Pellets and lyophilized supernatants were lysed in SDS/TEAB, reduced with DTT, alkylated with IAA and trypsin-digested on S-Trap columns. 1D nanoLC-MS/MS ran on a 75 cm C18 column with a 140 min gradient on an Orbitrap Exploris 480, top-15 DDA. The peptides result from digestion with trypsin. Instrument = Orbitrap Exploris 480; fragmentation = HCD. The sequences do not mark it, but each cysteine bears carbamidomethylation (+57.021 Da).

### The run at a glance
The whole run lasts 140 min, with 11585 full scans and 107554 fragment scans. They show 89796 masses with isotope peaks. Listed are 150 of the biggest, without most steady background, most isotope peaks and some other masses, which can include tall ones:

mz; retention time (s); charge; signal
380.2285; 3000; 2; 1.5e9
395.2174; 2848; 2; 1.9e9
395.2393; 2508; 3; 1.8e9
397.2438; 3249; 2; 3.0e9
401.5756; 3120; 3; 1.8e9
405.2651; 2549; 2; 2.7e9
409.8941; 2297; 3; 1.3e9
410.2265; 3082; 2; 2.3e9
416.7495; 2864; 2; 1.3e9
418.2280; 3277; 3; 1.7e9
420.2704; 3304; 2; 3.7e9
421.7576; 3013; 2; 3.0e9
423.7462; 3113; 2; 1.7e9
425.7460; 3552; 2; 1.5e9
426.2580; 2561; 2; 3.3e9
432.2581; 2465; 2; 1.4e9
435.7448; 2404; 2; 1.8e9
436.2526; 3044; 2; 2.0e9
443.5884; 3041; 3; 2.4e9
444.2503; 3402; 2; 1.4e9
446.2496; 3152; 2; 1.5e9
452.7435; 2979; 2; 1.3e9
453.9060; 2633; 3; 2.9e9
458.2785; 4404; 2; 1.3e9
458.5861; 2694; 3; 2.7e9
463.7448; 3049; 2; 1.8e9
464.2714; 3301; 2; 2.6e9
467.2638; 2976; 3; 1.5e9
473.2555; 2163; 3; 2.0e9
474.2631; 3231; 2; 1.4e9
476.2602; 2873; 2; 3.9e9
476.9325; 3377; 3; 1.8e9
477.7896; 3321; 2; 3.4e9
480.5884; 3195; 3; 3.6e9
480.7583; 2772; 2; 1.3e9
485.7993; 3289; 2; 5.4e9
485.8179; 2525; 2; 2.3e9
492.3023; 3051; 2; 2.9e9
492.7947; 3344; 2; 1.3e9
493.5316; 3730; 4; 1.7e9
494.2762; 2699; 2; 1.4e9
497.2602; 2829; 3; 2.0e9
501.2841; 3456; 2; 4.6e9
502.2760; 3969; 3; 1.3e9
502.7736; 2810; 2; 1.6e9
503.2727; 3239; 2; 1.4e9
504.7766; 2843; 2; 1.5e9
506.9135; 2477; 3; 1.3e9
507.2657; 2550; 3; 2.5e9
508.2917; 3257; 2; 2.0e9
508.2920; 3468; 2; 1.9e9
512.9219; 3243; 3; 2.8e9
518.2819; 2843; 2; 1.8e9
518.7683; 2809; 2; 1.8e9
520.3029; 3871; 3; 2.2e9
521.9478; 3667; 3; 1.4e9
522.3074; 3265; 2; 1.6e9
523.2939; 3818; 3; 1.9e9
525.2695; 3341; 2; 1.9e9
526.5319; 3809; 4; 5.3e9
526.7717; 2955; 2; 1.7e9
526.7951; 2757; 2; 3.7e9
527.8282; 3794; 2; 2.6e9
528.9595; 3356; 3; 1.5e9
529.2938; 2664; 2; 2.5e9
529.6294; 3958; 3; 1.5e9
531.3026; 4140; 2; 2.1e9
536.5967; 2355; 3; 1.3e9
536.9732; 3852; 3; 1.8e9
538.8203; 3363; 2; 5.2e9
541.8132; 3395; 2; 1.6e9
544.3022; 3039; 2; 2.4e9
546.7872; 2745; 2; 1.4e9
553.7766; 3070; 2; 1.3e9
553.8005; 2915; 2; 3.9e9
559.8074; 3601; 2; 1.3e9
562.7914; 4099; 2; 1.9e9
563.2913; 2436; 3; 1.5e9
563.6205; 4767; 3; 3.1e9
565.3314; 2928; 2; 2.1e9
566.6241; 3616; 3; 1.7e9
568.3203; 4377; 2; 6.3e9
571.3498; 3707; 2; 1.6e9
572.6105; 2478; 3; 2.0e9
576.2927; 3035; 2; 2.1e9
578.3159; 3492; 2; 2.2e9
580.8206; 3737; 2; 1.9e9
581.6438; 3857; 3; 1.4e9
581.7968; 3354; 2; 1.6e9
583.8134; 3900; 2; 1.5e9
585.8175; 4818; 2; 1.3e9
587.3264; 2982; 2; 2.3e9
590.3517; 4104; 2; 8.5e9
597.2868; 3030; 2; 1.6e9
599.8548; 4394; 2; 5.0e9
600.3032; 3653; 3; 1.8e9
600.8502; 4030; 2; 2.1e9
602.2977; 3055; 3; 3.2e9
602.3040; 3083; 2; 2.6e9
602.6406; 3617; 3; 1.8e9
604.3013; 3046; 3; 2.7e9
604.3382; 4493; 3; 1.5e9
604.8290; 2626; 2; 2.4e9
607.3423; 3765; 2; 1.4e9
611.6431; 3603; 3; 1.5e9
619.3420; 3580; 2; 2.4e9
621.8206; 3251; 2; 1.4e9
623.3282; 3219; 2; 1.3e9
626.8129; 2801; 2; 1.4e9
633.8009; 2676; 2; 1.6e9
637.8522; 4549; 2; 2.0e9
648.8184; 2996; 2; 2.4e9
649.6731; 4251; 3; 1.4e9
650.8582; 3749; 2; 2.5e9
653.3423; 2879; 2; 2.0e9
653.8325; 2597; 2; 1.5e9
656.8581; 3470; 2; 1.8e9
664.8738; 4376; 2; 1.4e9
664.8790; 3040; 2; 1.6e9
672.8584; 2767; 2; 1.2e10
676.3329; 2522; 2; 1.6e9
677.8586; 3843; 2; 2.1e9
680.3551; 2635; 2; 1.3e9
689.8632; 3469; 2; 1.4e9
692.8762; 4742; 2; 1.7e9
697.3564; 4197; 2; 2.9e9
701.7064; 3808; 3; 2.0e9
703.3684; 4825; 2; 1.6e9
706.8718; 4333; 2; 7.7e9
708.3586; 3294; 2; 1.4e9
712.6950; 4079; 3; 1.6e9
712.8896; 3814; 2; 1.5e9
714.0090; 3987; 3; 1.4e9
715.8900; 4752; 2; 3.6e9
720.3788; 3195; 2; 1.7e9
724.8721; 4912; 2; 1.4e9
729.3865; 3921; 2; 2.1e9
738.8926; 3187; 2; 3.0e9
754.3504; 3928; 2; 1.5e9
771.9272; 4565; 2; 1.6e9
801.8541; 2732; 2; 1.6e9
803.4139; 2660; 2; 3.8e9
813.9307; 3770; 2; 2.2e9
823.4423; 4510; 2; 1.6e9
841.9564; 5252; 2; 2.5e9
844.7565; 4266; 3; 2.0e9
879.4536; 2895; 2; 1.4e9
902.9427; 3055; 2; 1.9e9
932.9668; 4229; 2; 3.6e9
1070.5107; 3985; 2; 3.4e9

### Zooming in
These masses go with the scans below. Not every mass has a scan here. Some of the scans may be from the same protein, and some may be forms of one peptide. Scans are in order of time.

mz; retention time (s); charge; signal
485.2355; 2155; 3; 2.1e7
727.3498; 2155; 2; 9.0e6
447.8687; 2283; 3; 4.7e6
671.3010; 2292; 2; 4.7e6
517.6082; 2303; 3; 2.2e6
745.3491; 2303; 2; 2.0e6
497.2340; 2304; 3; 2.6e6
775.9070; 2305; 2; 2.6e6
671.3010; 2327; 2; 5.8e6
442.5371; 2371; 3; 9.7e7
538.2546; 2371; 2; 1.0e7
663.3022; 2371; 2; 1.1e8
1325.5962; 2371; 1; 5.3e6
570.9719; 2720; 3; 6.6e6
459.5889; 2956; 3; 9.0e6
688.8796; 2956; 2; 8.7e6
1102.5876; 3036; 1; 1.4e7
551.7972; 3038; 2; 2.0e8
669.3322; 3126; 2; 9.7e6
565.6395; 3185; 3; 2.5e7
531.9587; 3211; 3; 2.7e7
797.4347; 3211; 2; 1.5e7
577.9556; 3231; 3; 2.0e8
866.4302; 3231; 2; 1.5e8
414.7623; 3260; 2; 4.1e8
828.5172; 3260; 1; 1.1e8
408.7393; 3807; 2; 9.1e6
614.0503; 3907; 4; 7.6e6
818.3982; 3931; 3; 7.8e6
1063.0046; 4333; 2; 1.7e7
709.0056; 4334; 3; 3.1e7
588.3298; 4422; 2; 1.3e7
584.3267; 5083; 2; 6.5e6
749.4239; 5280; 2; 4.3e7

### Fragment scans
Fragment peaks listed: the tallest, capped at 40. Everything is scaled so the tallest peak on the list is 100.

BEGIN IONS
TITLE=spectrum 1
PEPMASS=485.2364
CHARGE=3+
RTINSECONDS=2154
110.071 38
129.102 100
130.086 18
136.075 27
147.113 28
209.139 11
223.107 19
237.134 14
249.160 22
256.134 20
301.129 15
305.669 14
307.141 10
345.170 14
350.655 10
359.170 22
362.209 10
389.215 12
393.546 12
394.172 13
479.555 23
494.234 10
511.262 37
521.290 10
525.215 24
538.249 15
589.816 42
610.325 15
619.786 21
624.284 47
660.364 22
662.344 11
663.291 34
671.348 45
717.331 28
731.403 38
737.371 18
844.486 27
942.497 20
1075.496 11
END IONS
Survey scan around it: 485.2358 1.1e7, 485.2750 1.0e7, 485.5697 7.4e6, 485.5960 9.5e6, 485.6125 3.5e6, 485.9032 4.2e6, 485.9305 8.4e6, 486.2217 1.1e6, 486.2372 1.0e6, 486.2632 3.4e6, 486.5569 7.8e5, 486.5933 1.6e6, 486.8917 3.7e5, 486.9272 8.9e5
Peak assignments: y1 +K (147.113), y2 +C (307.141), y3 +S (394.172), y4 +M (525.215), y5 +V (624.284), y6 +I (737.371), y10 (1075.496), y10++ (538.249), y11++ +Y (619.786), y12++ +S (663.291), b7 (717.331), b7++ (359.170), y1-H2O (129.102), y1-NH3 (130.086), b7-NH3++ (350.655), precursor-NH3+++ (479.555), H immonium (110.071), Y immonium (136.075)
Peptide call: KSYGGSHIVMSCK 99%

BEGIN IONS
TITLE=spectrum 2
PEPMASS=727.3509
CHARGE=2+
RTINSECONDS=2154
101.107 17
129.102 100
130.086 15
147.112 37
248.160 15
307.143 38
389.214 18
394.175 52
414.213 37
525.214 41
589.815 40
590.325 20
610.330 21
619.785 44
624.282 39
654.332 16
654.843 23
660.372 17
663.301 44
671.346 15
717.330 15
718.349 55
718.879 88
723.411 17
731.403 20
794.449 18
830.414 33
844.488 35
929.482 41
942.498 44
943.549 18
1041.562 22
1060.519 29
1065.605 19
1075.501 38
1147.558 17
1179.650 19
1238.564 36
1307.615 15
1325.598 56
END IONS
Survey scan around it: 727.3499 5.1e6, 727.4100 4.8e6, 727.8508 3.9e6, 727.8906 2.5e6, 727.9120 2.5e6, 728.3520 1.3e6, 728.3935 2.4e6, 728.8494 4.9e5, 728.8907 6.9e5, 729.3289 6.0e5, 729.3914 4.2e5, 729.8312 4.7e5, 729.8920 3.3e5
Same neutral mass as scan 1, in a different charge state and at about the same time. Shared peaks include that scan's y1, y2, y3, y4, y5, y10, y11++ and y12++.
Peak assignments: y1 +K (147.112), y2 +C (307.143), y3 +S (394.175), y4 +M (525.214), y5 +V (624.282), y10 (1075.501), y11 +Y (1238.564), y11++ (619.785), y12 +S (1325.598), y12++ (663.301), b7 (717.330), b8 +I (830.414), b9 +V (929.482), b10 +M (1060.519), b11 +S (1147.558), y1-H2O (129.102), y1-NH3 (130.086), a1 (101.107), precursor-H2O++ (718.349)
Peptide call: KSYGGSHIVMSCK 99%
Another precursor seems to contribute: KTGSHVLAGTINQK, 2+, precursor 727.41. Ions: y3 (389.214), b6 (610.330), b7 (723.411), y7 (731.403), b8 (794.449), y8 (844.488), y9 (943.549), b11 (1065.605), b12 (1179.650)

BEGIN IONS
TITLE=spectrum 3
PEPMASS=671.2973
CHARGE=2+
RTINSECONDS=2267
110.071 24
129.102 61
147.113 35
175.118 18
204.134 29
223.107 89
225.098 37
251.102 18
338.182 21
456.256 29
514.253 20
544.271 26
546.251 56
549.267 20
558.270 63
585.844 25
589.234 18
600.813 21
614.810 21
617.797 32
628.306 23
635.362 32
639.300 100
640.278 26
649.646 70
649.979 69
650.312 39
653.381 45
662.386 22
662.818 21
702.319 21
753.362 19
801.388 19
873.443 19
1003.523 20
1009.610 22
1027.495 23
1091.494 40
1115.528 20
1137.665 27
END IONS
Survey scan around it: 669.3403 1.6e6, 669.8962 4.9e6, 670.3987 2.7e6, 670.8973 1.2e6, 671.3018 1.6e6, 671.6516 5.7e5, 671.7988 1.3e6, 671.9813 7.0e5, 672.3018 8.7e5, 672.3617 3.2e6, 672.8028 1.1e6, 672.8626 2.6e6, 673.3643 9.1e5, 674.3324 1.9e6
Peak assignments: y1 +K (147.113), y5 (640.278), y6 +I (753.362), y10 (1091.494), y10++ (546.251), b2 +SY (251.102), b6 (589.234), b7 +I (702.319), b8 +V (801.388), y1-H2O (129.102), y10-CH4SO (1027.495), y10-CH4SO++ (514.253), a2 (223.107), precursor-CH4SO++ (639.300), internal SHI (338.182), H immonium (110.071)
Peptide call: SYGGSHIVM[+15.9949]SCK 90%

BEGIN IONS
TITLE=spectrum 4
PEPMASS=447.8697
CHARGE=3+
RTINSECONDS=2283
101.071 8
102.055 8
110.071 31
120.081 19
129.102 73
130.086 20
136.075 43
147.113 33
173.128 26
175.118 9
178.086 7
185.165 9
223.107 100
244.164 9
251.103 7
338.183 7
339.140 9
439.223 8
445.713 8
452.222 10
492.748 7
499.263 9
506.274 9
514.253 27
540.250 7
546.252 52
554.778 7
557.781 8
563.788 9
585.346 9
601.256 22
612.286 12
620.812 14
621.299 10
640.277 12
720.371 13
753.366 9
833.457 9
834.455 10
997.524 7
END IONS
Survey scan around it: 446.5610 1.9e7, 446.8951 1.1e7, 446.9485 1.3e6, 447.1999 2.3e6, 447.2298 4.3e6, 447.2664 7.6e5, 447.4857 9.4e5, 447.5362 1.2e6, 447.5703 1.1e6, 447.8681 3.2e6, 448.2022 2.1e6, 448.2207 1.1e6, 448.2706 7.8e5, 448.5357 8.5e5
The same neutral mass as scan 3, in a different charge state and at about the same time. The peaks in common include that scan's b2, y1, y5, y6 and y10++.
Peak assignments: y1 +K (147.113), y5 (640.277), y6 +I (753.366), y7++ +H (445.713), y10++ +GGS (546.252), b2 +SY (251.103), y1-H2O (129.102), y1-NH3 (130.086), y10-CH4SO++ (514.253), a2 (223.107), internal SHI (338.183), internal GGSH (339.140), H immonium (110.071), Y immonium (136.075)
Peptide call: SYGGSHIVM[+15.9949]SCK 90%

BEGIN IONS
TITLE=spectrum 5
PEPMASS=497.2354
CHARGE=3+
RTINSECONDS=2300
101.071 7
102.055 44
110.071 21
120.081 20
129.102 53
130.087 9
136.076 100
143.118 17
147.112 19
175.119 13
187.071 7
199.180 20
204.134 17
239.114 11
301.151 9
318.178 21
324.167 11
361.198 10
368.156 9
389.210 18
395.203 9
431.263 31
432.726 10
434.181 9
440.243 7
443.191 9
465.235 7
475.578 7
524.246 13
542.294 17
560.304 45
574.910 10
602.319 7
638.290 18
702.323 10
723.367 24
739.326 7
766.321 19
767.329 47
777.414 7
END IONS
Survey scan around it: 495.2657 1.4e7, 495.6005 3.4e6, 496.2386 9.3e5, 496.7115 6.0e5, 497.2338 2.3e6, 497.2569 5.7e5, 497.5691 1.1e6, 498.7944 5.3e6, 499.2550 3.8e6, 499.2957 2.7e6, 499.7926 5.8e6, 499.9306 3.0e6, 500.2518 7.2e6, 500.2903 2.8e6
Peak assignments: y1 +K (147.112), y2 +G (204.134), y3 +N (318.178), y4 +L (431.263), y5 +E (560.304), y6 +Y (723.367), b3 +SVH (324.167), b4 +A (395.203), b5 +E (524.246), b6 +N (638.290), b7 +E (767.329), y1-H2O (129.102), y1-NH3 (130.087), y3-NH3 (301.151), y5-H2O (542.294), E immonium (102.055), H immonium (110.071), Y immonium (136.076)
Peptide call: SVHAENEYELNGK 99%

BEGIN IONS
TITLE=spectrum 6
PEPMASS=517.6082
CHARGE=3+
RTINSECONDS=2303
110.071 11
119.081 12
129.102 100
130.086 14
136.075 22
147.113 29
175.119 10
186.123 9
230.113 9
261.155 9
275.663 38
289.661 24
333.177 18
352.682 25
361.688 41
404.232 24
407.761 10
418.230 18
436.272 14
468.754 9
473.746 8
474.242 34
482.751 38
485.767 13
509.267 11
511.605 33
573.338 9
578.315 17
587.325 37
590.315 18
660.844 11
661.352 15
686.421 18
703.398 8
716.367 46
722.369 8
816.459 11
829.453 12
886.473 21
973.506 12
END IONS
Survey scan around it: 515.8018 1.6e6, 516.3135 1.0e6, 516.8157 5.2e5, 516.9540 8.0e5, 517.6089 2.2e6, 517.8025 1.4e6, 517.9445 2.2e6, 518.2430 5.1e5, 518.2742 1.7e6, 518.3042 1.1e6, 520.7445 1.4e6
Peak assignments: y1 +R (175.119), y4 +NQG (474.242), y5 +I (587.325), y6 +E (716.367), y7 +L (829.453), y8 +G (886.473), y9 +S (973.506), b6 (578.315), b6++ (289.661), b7++ +S (333.177), b8 +G (722.369), b8++ (361.688), b9++ +L (418.230), b10++ +E (482.751), b8-H2O++ (352.682), b10-H2O++ (473.746), precursor-H2O+++ (511.605), H immonium (110.071)
Peptide call: GLRGGHSGLEINQGR 99%

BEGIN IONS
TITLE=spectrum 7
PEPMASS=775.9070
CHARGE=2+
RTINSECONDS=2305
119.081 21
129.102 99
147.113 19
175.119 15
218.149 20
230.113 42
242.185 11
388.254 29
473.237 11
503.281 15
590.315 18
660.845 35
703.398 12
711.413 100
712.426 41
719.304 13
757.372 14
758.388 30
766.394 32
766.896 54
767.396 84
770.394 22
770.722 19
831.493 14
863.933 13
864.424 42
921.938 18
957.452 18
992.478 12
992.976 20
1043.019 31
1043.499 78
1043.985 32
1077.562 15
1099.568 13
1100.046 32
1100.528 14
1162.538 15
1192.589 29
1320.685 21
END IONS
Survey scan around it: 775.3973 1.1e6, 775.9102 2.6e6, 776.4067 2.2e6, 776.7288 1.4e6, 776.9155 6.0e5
Peak assignments: y1 +R (175.119), b11 (1077.562), precursor-H2O++ (766.896), precursor-NH3++ (767.396)
Peptide call: GLRGGHSGLEINQGR 60% or something unlisted 40%

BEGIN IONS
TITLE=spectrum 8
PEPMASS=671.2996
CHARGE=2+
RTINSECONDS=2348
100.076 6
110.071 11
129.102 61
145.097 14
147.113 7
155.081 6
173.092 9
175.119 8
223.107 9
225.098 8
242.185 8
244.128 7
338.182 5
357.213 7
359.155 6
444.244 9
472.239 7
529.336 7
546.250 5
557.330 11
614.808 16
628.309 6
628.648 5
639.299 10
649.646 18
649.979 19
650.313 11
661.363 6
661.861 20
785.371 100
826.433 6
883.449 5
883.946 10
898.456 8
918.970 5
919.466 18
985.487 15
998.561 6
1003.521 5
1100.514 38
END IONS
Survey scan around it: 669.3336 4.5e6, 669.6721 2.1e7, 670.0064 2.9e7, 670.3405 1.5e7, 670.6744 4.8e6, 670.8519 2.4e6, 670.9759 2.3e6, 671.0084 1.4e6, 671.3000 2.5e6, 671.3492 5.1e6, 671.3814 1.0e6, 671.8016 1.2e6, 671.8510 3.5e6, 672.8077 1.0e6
Peak assignments: y1 +K (147.113), y10++ (546.250), y1-H2O (129.102), a2 (223.107), precursor-CH4SO++ (639.299), H immonium (110.071)
Peptide call: SYGGSHIVM[+15.9949]SCK 60% or something unlisted 40%
Another precursor seems to contribute: IKDSLPTGSMHR, 2+, precursor 671.35. Ions: y1 (175.119), b2 (242.185), b3 (357.213), b4 (444.244), b5 (557.330), y7 (785.371), y8 (898.456), y9 (985.487), y10 (1100.514)

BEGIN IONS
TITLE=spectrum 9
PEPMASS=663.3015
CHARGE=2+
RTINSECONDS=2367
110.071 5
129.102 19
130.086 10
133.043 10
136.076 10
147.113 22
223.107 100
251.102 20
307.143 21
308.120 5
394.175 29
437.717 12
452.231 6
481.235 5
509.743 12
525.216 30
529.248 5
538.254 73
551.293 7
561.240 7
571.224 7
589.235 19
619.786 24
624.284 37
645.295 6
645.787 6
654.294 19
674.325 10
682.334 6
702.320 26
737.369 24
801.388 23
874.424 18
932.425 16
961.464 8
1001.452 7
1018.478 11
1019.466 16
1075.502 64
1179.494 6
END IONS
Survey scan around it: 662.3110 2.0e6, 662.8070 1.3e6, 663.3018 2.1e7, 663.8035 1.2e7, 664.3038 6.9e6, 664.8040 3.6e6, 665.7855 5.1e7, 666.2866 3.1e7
Compared with scan 3, this peptide measures about 15.99 Da lighter. Shared peaks include that scan's b2, b6, b7, b8 and y1. Moved by the same mass, divided by the ion's charge: scan 3's y5 to 624.284, y6 to 737.369, y10 to 1075.502, y10++ to 538.254.
Peak assignments: y1 +K (147.113), y2 +C (307.143), y3 +S (394.175), y4 +M (525.216), y5 +V (624.284), y6 +I (737.369), y7 +H (874.424), y7++ (437.717), y8 +S (961.464), y8++ (481.235), y9 +G (1018.478), y9++ (509.743), y10 +G (1075.502), y10++ (538.254), y11++ +Y (619.786), b2 +SY (251.102), b3 +G (308.120), b6 +GSH (589.235), b7 +I (702.320), b8 +V (801.388), b9 +M (932.425), b10 +S (1019.466), b11 +C (1179.494), y1-H2O (129.102), y1-NH3 (130.086), y10-H2O++ (529.248), b6-H2O (571.224), b10-H2O (1001.452), a2 (223.107), a6 (561.240), a7 (674.325), precursor-H2O++ (654.294), H immonium (110.071), C(cam) immonium (133.043), Y immonium (136.076)
Peptide call: SYGGSHIVMSCK 99%

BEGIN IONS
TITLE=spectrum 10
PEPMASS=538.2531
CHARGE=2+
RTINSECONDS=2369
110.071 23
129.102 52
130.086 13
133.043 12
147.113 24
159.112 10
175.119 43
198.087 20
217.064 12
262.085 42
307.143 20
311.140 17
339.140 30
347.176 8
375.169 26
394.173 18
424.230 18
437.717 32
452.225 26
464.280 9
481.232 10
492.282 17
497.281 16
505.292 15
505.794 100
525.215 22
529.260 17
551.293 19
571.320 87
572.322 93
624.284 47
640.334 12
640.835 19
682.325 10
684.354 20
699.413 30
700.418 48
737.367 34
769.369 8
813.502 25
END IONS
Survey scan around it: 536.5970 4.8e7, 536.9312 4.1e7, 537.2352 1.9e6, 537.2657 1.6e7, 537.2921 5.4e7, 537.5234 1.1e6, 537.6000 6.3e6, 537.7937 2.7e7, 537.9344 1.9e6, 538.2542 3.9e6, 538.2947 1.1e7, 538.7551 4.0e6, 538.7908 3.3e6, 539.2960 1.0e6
Relative to scan 9, the neutral mass is about 250.10 Da lighter. The two peak together, so the shorter may have broken off the longer in the ion source. Shared peaks include scan 9's y1, y2, y3, y4, y5, y6, y7++ and y8++. Moved by the same mass: that scan's b6 to 339.140 (b4 here), b7 to 452.225 (b5 here), b8 to 551.293 (b6 here), b10 to 769.369 (b8 here).
Peak assignments: y1 +K (147.113), y2 +C (307.143), y3 +S (394.173), y4 +M (525.215), y5 +V (624.284), y6 +I (737.367), y7++ +H (437.717), y8++ +S (481.232), b4 (339.140), b5 +I (452.225), b6 +V (551.293), b8 +MS (769.369), y1-H2O (129.102), y1-NH3 (130.086), a5 (424.230), H immonium (110.071), C(cam) immonium (133.043)
Peptide call: GGSHIVMSCK 99%

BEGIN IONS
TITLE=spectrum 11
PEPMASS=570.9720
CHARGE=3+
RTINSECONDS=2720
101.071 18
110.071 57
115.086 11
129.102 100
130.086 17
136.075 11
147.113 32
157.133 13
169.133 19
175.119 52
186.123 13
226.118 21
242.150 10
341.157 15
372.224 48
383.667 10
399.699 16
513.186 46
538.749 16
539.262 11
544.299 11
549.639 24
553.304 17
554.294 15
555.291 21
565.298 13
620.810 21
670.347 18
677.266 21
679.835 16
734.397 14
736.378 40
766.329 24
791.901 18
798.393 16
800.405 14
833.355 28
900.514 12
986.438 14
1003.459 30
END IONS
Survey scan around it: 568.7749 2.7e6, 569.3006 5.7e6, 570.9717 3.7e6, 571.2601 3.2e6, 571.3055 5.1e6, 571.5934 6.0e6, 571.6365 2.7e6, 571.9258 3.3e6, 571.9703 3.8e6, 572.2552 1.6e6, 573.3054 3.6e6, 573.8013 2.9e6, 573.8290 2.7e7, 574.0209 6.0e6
Peak assignments: y1 +K (147.113), y3 +PQ (372.224), y14++ (791.901), b2 +KG (186.123), b10++ (555.291), b11++ +M (620.810), b12++ +V (670.347), y1-H2O (129.102), y1-NH3 (130.086), precursor-CH4SO+++ (549.639), precursor-NH3+++ (565.298), Q immonium (101.071), H immonium (110.071)
Peptide call: KGVILQAHM[+15.9949]DMVPQK 85% or KGVILQAHMDM[+15.9949]VPQK 5%

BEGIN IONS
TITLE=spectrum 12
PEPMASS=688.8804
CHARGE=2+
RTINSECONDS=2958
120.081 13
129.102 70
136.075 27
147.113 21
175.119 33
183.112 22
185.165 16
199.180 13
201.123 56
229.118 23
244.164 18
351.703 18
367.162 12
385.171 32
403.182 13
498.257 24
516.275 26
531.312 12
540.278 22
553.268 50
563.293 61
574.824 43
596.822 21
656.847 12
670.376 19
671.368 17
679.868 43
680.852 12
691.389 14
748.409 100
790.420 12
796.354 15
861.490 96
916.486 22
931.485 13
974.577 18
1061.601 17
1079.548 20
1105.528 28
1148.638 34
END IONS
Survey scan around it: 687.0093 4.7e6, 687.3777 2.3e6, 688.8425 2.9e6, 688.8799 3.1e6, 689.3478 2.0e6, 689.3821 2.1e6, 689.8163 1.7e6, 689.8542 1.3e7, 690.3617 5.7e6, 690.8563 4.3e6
Peak assignments: y1 +R (175.119), y4 +PQY (563.293), y5 +K (691.389), y6 +G (748.409), y7 +L (861.490), y8 +I (974.577), y9 +S (1061.601), y9++ (531.312), y10 +S (1148.638), y10++ (574.824), b2 +EV (229.118), b4 +SS (403.182), b4-H2O (385.171), b5-H2O (498.257), a2 (201.123), precursor-H2O++ (679.868), Y immonium (136.075)
Peptide call: EVSSILGKPQYR 99%

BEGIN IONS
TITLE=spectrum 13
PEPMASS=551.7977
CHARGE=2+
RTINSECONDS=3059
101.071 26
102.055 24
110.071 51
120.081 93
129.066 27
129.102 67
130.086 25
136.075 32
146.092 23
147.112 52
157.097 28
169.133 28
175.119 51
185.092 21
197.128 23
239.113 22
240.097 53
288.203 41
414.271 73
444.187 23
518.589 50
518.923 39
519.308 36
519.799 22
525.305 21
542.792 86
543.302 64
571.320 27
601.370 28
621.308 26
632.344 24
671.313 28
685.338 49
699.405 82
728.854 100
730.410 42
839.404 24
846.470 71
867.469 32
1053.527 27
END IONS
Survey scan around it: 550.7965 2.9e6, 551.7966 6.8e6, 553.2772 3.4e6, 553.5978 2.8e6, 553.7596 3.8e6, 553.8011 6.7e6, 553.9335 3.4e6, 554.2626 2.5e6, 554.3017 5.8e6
Peak assignments: y1 +K (147.112), y4 +PAV (414.271), y7 +GVE (699.405), y8 +F (846.470), y1-H2O (129.102), y1-NH3 (130.086), y5-H2O (525.305), b2-H2O (239.113), b2-NH3 (240.097), b4-NH3 (444.187), b6-H2O (671.313), b8-H2O (839.404), a1 (101.071), precursor-H2O++ (542.792), internal GV (157.097), E immonium (102.055), F immonium (120.081)
Peptide call: QQFGVEPAVK 90%

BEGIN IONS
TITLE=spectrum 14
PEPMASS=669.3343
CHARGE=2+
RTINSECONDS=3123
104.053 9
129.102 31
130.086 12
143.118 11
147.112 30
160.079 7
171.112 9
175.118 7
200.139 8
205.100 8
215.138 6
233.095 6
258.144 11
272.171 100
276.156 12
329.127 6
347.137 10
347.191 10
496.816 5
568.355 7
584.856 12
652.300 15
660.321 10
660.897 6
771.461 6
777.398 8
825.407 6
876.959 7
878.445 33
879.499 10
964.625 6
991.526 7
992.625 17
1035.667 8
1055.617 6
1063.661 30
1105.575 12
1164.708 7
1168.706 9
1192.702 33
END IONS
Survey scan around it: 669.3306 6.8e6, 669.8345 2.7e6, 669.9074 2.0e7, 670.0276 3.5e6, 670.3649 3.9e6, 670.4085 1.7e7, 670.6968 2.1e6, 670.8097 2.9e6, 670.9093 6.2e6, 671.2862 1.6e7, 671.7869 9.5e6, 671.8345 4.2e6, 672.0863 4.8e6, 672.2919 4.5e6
Peak assignments: y1 +K (147.112), y7 (777.398), y8 +T (878.445), y9 +I (991.526), y10 +N (1105.575), b2 +MT (233.095), b3 +N (347.137), y1-H2O (129.102), y1-NH3 (130.086), b3-H2O (329.127), a2 (205.100), precursor-H2O++ (660.321), M immonium (104.053)
Peptide call: MTNITETEALSK 90%
Another precursor seems to contribute: AVLQRPLTLAEK, 2+, precursor 669.91. Ions: b2 (171.112), y2 (276.156), y3 (347.191), b5 (568.355), y7 (771.461), b9 (992.625), y9 (1055.617), b10 (1063.661), y10 (1168.706), b11 (1192.702)

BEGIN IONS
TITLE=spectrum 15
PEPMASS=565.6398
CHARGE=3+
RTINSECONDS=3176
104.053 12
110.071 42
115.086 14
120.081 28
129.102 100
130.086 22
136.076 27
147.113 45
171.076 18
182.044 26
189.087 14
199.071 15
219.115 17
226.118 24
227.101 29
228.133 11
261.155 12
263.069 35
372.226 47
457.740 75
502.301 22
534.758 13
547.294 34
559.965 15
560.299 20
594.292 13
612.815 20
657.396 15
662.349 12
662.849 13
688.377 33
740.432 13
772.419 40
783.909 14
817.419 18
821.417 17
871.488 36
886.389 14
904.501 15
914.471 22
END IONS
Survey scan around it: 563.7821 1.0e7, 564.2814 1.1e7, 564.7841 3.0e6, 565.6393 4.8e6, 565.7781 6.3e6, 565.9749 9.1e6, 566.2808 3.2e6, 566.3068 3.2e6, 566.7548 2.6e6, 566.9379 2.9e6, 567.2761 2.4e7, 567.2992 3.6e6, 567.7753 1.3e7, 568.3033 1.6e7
Against scan 11, the neutral mass is about 16.00 Da lighter. Shared peaks include that scan's y1 and y3. Moved by the same mass, divided by the ion's charge: that scan's b10++ to 547.294, b11++ to 612.815, b12++ to 662.349, y14++ to 783.909.
Peak assignments: y1 +K (147.113), y3 +PQ (372.226), y14++ (783.909), b10++ (547.294), b11++ +M (612.815), b12++ +V (662.349), y1-H2O (129.102), y1-NH3 (130.086), precursor-NH3+++ (559.965), M immonium (104.053), H immonium (110.071), precursor-NH3+++ isotope (560.299), b12++ isotope (662.849)
Peptide call: KGVILQAHMDMVPQK 90%
Another precursor seems to contribute: ESPEWLQNK, 2+, precursor 565.78. Ions: y2 (261.155), y4 (502.301), y5 (688.377), y6 (817.419), y7 (914.471)

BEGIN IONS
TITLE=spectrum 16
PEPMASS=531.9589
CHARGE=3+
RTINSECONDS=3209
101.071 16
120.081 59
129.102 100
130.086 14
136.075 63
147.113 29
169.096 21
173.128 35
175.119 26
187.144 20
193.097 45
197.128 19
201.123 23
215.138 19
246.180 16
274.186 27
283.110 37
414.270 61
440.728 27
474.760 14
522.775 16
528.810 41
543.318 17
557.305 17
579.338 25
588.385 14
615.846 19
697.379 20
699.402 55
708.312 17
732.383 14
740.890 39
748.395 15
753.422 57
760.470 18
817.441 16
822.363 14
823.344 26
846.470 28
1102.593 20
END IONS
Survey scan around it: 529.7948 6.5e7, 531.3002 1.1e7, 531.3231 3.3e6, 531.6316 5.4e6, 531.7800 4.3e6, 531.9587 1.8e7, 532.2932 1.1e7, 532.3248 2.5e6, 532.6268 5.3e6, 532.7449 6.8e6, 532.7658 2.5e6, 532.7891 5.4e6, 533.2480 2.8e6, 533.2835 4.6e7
Against scan 13, the neutral mass is about 491.27 Da heavier. Recurring here: that scan's y1, y4, y7 and y8.
Peak assignments: y1 +K (147.113), y2 +V (246.180), y4 +PA (414.270), y5 +E (543.318), y7 +GV (699.402), y8 +F (846.470), y10 +QQ (1102.593), y11++ +K (615.846), y12++ +Y (697.379), y13++ +S (740.890), b2 +LS (201.123), b6 (748.395), y1-H2O (129.102), y1-NH3 (130.086), y13-NH3++ (732.383), a2 (173.128), internal PA (169.096), Q immonium (101.071), F immonium (120.081), Y immonium (136.075)
Peptide call: LSYKQQFGVEPAVK 99%

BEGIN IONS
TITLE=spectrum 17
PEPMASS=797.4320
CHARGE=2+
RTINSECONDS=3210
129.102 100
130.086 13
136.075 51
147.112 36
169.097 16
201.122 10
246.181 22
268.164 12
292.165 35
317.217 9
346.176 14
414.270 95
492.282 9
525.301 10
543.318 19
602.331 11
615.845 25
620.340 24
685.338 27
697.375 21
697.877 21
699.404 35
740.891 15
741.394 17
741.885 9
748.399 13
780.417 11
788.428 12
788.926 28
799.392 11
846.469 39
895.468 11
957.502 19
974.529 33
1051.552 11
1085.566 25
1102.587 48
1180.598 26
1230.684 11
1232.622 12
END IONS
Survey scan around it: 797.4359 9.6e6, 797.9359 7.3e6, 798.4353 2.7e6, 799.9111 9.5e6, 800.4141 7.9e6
The same neutral mass as scan 16, in a different charge state and at about the same time. The peaks in common include scan 16's y4, y5, y7, y8, y10, y11++, y12++ and y13++.
Peak assignments: y1 +K (147.112), y2 +V (246.181), y3 +A (317.217), y4 +P (414.270), y5 +E (543.318), y7 +GV (699.404), y8 +F (846.469), y9 +Q (974.529), y10 +Q (1102.587), y11 +K (1230.684), y11++ (615.845), y12++ +Y (697.375), y13++ +S (740.891), b2 +LS (201.122), b4 +YK (492.282), b5 +Q (620.340), b6 +Q (748.399), b7 +F (895.468), b9 +GV (1051.552), b10 +E (1180.598), y1-H2O (129.102), y1-NH3 (130.086), y5-H2O (525.301), y9-NH3 (957.502), y10-NH3 (1085.566), b3-H2O (346.176), b5-H2O (602.331), precursor-H2O++ (788.428), precursor-NH3++ (788.926), internal PA (169.097), internal PAV (268.164), internal YK (292.165), Y immonium (136.075), y12++ isotope (697.877), y13++ isotope (741.394)
Peptide call: LSYKQQFGVEPAVK 99%

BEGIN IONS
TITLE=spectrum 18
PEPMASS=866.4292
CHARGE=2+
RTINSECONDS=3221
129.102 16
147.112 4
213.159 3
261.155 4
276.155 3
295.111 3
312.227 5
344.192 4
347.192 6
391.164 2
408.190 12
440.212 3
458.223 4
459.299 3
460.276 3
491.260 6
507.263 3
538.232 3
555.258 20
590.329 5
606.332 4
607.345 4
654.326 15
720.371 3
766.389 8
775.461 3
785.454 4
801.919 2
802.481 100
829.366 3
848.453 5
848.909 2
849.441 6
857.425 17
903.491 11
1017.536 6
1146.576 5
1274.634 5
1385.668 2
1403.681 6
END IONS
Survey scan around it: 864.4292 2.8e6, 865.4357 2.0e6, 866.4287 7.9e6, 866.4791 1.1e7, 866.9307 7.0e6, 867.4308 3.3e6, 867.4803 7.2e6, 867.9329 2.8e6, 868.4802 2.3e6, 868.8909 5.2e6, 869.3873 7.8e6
Peak assignments: y1 +K (147.112), y2 +E (276.155), y3 +A (347.192), y4 +L (460.276), y5 +F (607.345), y8 +PAQ (903.491), y9 +N (1017.536), y10 +E (1146.576), y11 +Q (1274.634), y12 +E (1403.681), y13++ +K (766.389), b4 (458.223), b7 +QEN (829.366), b12 (1385.668), y1-H2O (129.102), b4-H2O (440.212), precursor-H2O++ (857.425)
Peptide call: EAKEQENPAQFLAEK 99%

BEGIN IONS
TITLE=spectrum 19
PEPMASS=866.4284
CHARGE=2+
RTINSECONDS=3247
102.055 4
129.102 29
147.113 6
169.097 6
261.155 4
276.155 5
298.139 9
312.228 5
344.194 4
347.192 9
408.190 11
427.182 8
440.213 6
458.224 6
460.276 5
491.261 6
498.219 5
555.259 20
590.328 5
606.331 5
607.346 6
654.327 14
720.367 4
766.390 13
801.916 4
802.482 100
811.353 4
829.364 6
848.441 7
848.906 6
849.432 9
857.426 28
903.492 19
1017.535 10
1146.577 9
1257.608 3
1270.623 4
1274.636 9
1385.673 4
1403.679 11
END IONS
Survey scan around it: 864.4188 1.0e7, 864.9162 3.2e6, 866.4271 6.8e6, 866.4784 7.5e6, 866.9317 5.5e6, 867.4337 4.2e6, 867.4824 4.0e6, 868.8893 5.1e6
The same precursor as scan 18 and at about the same time. Shared peaks include scan 18's y4, y5, y8, y9, y10, y11, y12 and y13++.
Peak assignments: y1 +K (147.113), y2 +E (276.155), y3 +A (347.192), y4 +L (460.276), y5 +F (607.346), y8 +PAQ (903.492), y9 +N (1017.535), y10 +E (1146.577), y11 +Q (1274.636), y12 +E (1403.679), y13++ +K (766.390), y14++ +A (801.916), b4 (458.224), b7 +QEN (829.364), b12 (1385.673), y1-H2O (129.102), y11-NH3 (1257.608), b4-H2O (440.213), b7-H2O (811.353), a1 (102.055), precursor-H2O++ (857.426), internal PA (169.097)
Peptide call: EAKEQENPAQFLAEK 99%

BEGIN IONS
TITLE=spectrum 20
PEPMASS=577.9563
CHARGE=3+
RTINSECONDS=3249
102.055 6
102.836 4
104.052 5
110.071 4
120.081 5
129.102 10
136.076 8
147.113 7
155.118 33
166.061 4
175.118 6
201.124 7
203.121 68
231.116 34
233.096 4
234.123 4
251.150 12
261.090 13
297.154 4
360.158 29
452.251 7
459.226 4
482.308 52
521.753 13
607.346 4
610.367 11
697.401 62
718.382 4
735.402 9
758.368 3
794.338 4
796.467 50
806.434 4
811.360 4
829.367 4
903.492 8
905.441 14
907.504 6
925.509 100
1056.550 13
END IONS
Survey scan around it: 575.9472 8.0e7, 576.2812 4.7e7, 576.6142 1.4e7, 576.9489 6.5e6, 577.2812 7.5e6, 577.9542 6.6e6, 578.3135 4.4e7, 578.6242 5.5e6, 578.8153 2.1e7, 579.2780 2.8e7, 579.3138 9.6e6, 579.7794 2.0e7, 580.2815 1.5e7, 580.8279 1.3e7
Same neutral mass as scan 18, at another charge and at about the same time. Recurring here: that scan's b7, y1, y5 and y8.
Peak assignments: y1 +K (147.113), y5 (607.346), y6 +Q (735.402), y7 +A (806.434), y8 +P (903.492), y8++ (452.251), b7 (829.367), y1-H2O (129.102), y6-NH3 (718.382), b7-H2O (811.360), a1 (102.055), F immonium (120.081)
Peptide call: EAKEQENPAQFLAEK 90%
Another precursor seems to contribute: VMEVSQPPIR, 2+, precursor 578.32. Ions: y1 (175.118), b2 (231.116), b3 (360.158), b4 (459.226), y4 (482.308), y5 (610.367), y6 (697.401), y7 (796.467), y8 (925.509), y9 (1056.550)

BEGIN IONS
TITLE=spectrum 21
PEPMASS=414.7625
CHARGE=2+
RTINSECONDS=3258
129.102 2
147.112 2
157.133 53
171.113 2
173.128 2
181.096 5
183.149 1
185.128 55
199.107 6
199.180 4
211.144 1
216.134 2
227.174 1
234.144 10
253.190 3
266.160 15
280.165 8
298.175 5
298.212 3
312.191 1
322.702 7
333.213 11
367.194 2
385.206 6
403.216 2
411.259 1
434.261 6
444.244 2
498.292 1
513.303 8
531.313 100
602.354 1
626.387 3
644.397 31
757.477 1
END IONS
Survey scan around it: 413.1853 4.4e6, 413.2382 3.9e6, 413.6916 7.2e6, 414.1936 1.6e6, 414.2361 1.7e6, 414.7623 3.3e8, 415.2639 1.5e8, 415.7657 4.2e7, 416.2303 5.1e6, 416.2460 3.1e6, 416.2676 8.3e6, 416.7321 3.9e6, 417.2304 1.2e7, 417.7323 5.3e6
Peak assignments: y1 +K (147.112), y2 +S (234.144), y3 +V (333.213), y4 +T (434.261), y5 +P (531.313), y5++ (266.160), y6 +I (644.397), y6++ (322.702), y7 +L (757.477), b2 +AL (185.128), b3 +I (298.212), y1-H2O (129.102), y2-H2O (216.134), y5-H2O (513.303), y6-H2O (626.387), a2 (157.133), internal PT-CO (171.113), internal PT-H2O (181.096), internal IP-CO (183.149), internal PT (199.107), internal LI-CO (199.180), internal IP (211.144), internal LI (227.174), internal PTV-H2O (280.165), internal PTV (298.175), internal IPT (312.191), internal PTVS (385.206), internal IPTV (411.259)
Peptide call: ALIPTVSK 99%

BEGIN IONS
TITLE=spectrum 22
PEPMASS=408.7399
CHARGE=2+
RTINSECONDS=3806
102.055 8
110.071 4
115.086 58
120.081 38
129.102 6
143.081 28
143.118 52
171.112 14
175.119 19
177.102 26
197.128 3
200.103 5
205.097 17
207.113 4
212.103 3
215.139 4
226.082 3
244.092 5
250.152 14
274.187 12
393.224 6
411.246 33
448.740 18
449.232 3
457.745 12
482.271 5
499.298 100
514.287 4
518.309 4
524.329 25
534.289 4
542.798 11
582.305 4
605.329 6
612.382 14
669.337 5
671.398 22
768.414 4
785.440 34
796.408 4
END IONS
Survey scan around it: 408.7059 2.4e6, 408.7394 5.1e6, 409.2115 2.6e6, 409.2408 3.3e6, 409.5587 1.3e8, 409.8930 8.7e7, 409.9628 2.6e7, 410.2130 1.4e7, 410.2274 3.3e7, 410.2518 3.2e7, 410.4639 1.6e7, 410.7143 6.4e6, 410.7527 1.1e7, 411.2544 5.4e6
Peak assignments: no ion series assigned
Peptide call: none found
Several fragments fit a peptide of similar m/z: AAGIENFIHVR, 3+, precursor 409.56. Ions: b2 (143.081), y1 (175.119), b3 (200.103), y2 (274.187), y3 (411.246), y4 (524.329), y5 (671.398), y6 (785.440)

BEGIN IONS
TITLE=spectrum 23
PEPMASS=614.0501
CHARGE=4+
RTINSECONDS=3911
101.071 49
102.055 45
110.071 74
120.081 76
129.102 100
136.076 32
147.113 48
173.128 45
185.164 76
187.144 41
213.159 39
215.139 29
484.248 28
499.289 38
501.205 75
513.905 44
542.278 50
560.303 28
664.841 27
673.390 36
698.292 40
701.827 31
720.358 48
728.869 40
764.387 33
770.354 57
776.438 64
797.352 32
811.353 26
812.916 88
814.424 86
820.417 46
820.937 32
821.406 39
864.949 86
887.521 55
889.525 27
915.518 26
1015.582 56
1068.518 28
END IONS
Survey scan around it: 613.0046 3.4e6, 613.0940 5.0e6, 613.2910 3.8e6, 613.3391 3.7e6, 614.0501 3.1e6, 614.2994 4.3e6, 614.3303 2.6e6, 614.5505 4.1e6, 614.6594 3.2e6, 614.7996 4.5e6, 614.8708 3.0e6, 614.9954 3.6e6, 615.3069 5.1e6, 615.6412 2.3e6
Peak assignments: y1 +K (147.113), y9 (1068.518), y11++ +FL (664.841), y13++ +AQ (764.387), y14++ +P (812.916), y14+++ (542.278), y1-H2O (129.102), y12-NH3++ (720.358), b6-NH3 (698.292), b7-H2O (811.353), a1 (102.055), Q immonium (101.071), F immonium (120.081), Y immonium (136.076)
Peptide call: EAKEQENPAQFLAEKEAEYTK 90%
Another precursor seems to contribute: IVQTLINGELK, 2+, precursor 614.37. Ions: b2 (213.159), y5 (560.303), y6 (673.390), y8 (887.521), y9 (1015.582)

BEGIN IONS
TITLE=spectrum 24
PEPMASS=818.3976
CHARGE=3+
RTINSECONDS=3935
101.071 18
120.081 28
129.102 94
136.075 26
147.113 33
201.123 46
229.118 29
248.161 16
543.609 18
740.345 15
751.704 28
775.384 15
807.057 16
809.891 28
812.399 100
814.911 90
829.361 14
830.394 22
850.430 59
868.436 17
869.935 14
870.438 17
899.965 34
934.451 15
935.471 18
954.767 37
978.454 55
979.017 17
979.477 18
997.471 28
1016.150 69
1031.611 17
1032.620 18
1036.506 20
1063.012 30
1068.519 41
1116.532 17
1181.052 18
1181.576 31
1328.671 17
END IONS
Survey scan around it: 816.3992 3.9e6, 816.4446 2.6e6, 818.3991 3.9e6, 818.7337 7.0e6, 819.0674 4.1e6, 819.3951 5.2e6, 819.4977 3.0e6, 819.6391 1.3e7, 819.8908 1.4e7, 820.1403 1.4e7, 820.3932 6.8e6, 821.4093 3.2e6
Against scan 20, this peptide measures about 721.32 Da heavier. Shared peaks include scan 20's b7 and y1. Shifted by that mass: that scan's y5 to 1328.671 (y11 here).
Peak assignments: y1 +K (147.113), y2 +T (248.161), y6 (740.345), y7 +K (868.436), y9 +AE (1068.519), y11 +FL (1328.671), y15++ (869.935), y16++ +E (934.451), y18++ +EQ (1063.012), y19+++ +K (751.704), y20+++ +A (775.384), b7 (829.361), b9 +PA (997.471), y1-H2O (129.102), y7-H2O (850.430), y8-H2O (979.477), precursor-H2O+++ (812.399), Q immonium (101.071), F immonium (120.081), Y immonium (136.075), y15++ isotope (870.438)
Peptide call: EAKEQENPAQFLAEKEAEYTK 99%

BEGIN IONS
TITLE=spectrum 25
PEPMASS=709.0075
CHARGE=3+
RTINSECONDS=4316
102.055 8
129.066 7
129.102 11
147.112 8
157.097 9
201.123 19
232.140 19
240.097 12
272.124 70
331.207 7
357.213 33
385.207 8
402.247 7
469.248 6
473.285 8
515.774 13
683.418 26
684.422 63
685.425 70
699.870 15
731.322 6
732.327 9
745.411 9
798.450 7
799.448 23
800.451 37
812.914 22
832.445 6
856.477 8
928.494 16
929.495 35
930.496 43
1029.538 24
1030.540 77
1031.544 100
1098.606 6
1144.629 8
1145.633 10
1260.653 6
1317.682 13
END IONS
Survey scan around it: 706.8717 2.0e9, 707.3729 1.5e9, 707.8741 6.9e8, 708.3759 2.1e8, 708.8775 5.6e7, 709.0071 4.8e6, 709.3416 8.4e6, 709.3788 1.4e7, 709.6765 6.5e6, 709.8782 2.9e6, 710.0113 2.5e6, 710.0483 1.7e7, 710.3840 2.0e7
Peak assignments: y1 +K (147.112), y14++ (812.914), y1-H2O (129.102), b2-H2O (240.097), a1 (102.055)
Peptide call: EQENPAQFLAEKEAEYTK 60% or something unlisted 40%

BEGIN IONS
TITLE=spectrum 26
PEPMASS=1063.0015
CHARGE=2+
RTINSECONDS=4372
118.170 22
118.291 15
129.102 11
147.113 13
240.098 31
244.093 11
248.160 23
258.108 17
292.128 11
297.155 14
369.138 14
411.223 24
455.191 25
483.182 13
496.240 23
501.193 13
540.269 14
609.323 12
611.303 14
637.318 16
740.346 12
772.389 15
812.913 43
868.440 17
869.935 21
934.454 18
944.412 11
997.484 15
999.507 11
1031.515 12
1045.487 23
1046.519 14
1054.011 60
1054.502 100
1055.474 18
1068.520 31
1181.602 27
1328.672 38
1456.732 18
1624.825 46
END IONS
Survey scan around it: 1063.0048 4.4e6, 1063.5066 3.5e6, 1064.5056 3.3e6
Against scan 24, the neutral mass is about 328.18 Da lighter. Shared peaks include scan 24's y1, y2, y6, y7, y9, y11, y15++ and y16++.
Peak assignments: y1 +K (147.113), y2 +T (248.160), y3 +Y (411.223), y4 +E (540.269), y5 +A (611.303), y6 +E (740.346), y7 +K (868.440), y8 +E (997.484), y9 +A (1068.520), y10 +L (1181.602), y11 +F (1328.672), y12 +Q (1456.732), y14 +PA (1624.825), y14++ (812.913), y15++ +N (869.935), y16++ +E (934.454), b2 +EQ (258.108), b4 +EN (501.193), b8 (944.412), y1-H2O (129.102), b2-H2O (240.098), b3-H2O (369.138), b4-H2O (483.182), precursor-H2O++ (1054.011), precursor-NH3++ (1054.502), internal EN (244.093), internal PAQ (297.155)
Peptide call: EQENPAQFLAEKEAEYTK 99%

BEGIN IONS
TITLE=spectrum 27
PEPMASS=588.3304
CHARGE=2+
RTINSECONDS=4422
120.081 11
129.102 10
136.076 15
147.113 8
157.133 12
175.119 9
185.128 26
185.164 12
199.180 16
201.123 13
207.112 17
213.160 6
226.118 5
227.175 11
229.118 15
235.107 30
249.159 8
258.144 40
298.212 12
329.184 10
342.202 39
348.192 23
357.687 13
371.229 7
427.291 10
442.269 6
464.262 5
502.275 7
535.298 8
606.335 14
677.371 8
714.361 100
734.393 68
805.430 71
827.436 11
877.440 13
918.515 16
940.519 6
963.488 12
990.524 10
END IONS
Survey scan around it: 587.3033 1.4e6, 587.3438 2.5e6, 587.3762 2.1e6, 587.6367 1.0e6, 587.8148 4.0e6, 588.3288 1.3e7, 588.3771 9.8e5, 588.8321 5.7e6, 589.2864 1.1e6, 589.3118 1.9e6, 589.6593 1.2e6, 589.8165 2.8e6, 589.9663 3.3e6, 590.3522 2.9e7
Peak assignments: y1 +R (175.119), y4 +FAA (464.262), y5 +A (535.298), y6 +A (606.335), y7 +A (677.371), y8 +G (734.393), y9 +A (805.430), y10 +L (918.515), b3 +SGL (258.144), b4 +L (371.229), b5 +A (442.269), internal LLA (298.212), F immonium (120.081)
Peptide call: SGLLAGAAAFAAR 99%

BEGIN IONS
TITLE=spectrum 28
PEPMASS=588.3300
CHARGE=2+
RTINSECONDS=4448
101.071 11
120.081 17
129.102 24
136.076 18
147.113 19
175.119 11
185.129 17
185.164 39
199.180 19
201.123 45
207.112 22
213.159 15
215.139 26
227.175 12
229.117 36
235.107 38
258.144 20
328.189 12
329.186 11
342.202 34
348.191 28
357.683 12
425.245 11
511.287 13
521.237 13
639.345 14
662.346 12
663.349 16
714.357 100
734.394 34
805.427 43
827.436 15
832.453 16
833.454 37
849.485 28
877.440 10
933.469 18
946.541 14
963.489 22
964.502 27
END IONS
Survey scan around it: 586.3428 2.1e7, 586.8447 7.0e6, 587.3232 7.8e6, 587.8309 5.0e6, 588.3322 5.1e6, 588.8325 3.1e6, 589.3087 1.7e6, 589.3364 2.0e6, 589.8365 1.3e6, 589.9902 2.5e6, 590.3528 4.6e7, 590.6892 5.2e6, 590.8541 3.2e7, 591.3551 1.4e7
Same precursor as scan 27 and at about the same time. The peaks in common include that scan's b3, y1, y8 and y9.
Peak assignments: y1 +R (175.119), y8 (734.394), y9 +A (805.427), b3 +SGL (258.144), F immonium (120.081)
Peptide call: SGLLAGAAAFAAR 85% or something unlisted 15%

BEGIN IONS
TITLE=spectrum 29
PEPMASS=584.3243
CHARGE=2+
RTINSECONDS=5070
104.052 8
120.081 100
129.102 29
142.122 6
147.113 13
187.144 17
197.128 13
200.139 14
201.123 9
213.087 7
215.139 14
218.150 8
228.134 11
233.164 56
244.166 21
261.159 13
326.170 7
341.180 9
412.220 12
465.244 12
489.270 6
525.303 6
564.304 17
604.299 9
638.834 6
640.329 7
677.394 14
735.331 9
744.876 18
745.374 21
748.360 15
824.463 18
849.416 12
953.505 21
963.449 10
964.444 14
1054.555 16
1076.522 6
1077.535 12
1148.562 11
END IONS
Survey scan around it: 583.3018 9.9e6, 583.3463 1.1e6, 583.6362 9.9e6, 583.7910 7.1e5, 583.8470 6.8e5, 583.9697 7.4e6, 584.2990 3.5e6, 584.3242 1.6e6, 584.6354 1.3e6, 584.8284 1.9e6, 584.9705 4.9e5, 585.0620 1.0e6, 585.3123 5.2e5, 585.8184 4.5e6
Peak assignments: y1 +K (147.113), y4 +NFG (465.244), y6 +LV (677.394), y7 +F (824.463), y8 +E (953.505), y9 +T (1054.555), b2 +IT (215.139), y1-H2O (129.102), b2-H2O (197.128), b3-H2O (326.170), a2 (187.144), internal FL-CO (233.164), internal FL (261.159), internal EFLV (489.270), F immonium (120.081)
Peptide call: ITEFLVNFGK 99%

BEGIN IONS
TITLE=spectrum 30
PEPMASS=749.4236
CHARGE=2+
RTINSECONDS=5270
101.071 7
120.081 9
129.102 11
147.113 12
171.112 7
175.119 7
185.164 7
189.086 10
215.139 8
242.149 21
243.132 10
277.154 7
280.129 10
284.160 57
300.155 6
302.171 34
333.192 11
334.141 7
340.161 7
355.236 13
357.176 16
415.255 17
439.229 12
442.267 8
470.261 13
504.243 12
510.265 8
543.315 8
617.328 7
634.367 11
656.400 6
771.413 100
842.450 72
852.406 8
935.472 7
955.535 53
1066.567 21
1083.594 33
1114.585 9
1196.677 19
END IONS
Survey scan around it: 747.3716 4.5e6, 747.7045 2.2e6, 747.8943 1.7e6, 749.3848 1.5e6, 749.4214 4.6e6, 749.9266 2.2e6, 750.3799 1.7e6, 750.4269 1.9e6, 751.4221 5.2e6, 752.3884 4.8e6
Peak assignments: y1 +K (147.113), y2 +W (333.192), y6 (771.413), y7 +A (842.450), y8 +L (955.535), y9 +Q (1083.594), y10 +L (1196.677), b2 +ST (189.086), b3 +I (302.171), b4 +L (415.255), b5 +Q (543.315), b6 +L (656.400), y1-H2O (129.102), y9-NH3 (1066.567), b3-H2O (284.160), internal TI (215.139), internal LQ (242.149), internal PQN (340.161), internal ILQ (355.236), internal PQNV (439.229), Q immonium (101.071)
Peptide call: STILQLAPQNVWK 99%

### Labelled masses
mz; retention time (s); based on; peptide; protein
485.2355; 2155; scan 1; KSYGGSHIVMSCK; Propionyl-CoA carboxylase beta chain (A0A139KY64)
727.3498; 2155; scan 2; KSYGGSHIVMSCK; Propionyl-CoA carboxylase beta chain (A0A139KY64)
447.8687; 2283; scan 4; SYGGSHIVM[+15.9949]SCK; Propionyl-CoA carboxylase beta chain (A0A139KY64)
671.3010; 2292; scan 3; SYGGSHIVM[+15.9949]SCK; Propionyl-CoA carboxylase beta chain (A0A139KY64)
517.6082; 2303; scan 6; GLRGGHSGLEINQGR; Cytosol non-specific dipeptidase (A0A6N2WAA4)
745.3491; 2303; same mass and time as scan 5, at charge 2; SVHAENEYELNGK; Regulatory protein RecX (A0A6N2X768)
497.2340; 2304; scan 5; SVHAENEYELNGK; Regulatory protein RecX (A0A6N2X768)
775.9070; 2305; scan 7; GLRGGHSGLEINQGR (uncertain); Cytosol non-specific dipeptidase (A0A6N2WAA4), if the peptide is right
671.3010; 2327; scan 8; SYGGSHIVM[+15.9949]SCK (uncertain); Propionyl-CoA carboxylase beta chain (A0A139KY64), if the peptide is right
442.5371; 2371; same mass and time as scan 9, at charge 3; SYGGSHIVMSCK; Propionyl-CoA carboxylase beta chain (A0A139KY64)
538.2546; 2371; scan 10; GGSHIVMSCK; Propionyl-CoA carboxylase beta chain (A0A139KY64)
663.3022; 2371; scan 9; SYGGSHIVMSCK; Propionyl-CoA carboxylase beta chain (A0A139KY64)
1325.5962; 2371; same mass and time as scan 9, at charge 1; SYGGSHIVMSCK; Propionyl-CoA carboxylase beta chain (A0A139KY64)
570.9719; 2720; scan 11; KGVILQAHM[+15.9949]DMVPQK (site uncertain); Cytosol non-specific dipeptidase (A0A6N2WAA4)
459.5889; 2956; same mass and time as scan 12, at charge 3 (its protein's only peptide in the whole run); EVSSILGKPQYR; SmpA / OmlA family protein (A0A6N2TXU0) (rests on one peptide)
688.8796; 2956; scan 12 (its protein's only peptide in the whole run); EVSSILGKPQYR; SmpA / OmlA family protein (A0A6N2TXU0) (rests on one peptide)
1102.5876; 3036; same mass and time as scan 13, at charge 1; QQFGVEPAVK; Cytosol non-specific dipeptidase (A0A6N2WAA4)
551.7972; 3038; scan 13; QQFGVEPAVK; Cytosol non-specific dipeptidase (A0A6N2WAA4)
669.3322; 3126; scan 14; MTNITETEALSK; Regulatory protein RecX (A0A6N2X768)
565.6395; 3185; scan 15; KGVILQAHMDMVPQK; Cytosol non-specific dipeptidase (A0A6N2WAA4)
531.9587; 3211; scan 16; LSYKQQFGVEPAVK; Cytosol non-specific dipeptidase (A0A6N2WAA4)
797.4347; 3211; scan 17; LSYKQQFGVEPAVK; Cytosol non-specific dipeptidase (A0A6N2WAA4)
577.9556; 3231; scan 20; EAKEQENPAQFLAEK; Propionyl-CoA carboxylase beta chain (A0A139KY64)
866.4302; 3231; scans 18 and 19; EAKEQENPAQFLAEK; Propionyl-CoA carboxylase beta chain (A0A139KY64)
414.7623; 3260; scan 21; ALIPTVSK; Cytosol non-specific dipeptidase (A0A6N2WAA4)
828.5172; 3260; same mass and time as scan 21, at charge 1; ALIPTVSK; Cytosol non-specific dipeptidase (A0A6N2WAA4)
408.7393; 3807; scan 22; no label; -
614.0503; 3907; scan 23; EAKEQENPAQFLAEKEAEYTK; Propionyl-CoA carboxylase beta chain (A0A139KY64)
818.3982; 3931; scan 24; EAKEQENPAQFLAEKEAEYTK; Propionyl-CoA carboxylase beta chain (A0A139KY64)
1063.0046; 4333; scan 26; EQENPAQFLAEKEAEYTK; Propionyl-CoA carboxylase beta chain (A0A139KY64)
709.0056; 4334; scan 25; EQENPAQFLAEKEAEYTK (uncertain); Propionyl-CoA carboxylase beta chain (A0A139KY64), if the peptide is right
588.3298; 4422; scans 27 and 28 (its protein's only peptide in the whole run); SGLLAGAAAFAAR; ECF transporter S component (A0A6N2TVN4) (rests on one peptide)
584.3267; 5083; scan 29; ITEFLVNFGK; Cytosol non-specific dipeptidase (A0A6N2WAA4)
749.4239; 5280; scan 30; STILQLAPQNVWK; Cytosol non-specific dipeptidase (A0A6N2WAA4)

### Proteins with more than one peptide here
- Scans 1, 2, 3, 4, 9, 10, 18, 19, 20, 23, 24 and 26: 6 peptides of Propionyl-CoA carboxylase beta chain (DW712_15605, A0A139KY64, Bacteroides intestinalis). These scans cover residues 403-415 and 446-466 of its 517 residues. Scans 8 and 25 may belong here too.
- Scans 5 and 14: 2 peptides of Regulatory protein RecX (BILFYP9_04342, A0A6N2X768, Bacteroides intestinalis). These scans cover residues 1-12 and 118-130 of its 159 residues.
- Scans 6, 11, 13, 15, 16, 17, 21, 29 and 30: 7 peptides of Cytosol non-specific dipeptidase (pepD_2, A0A6N2WAA4, Bacteroides intestinalis). These scans cover residues 2-14, 32-41, 69-83, 210-224, 413-426 and 463-470 of its 485 residues. Scan 7 may belong here too.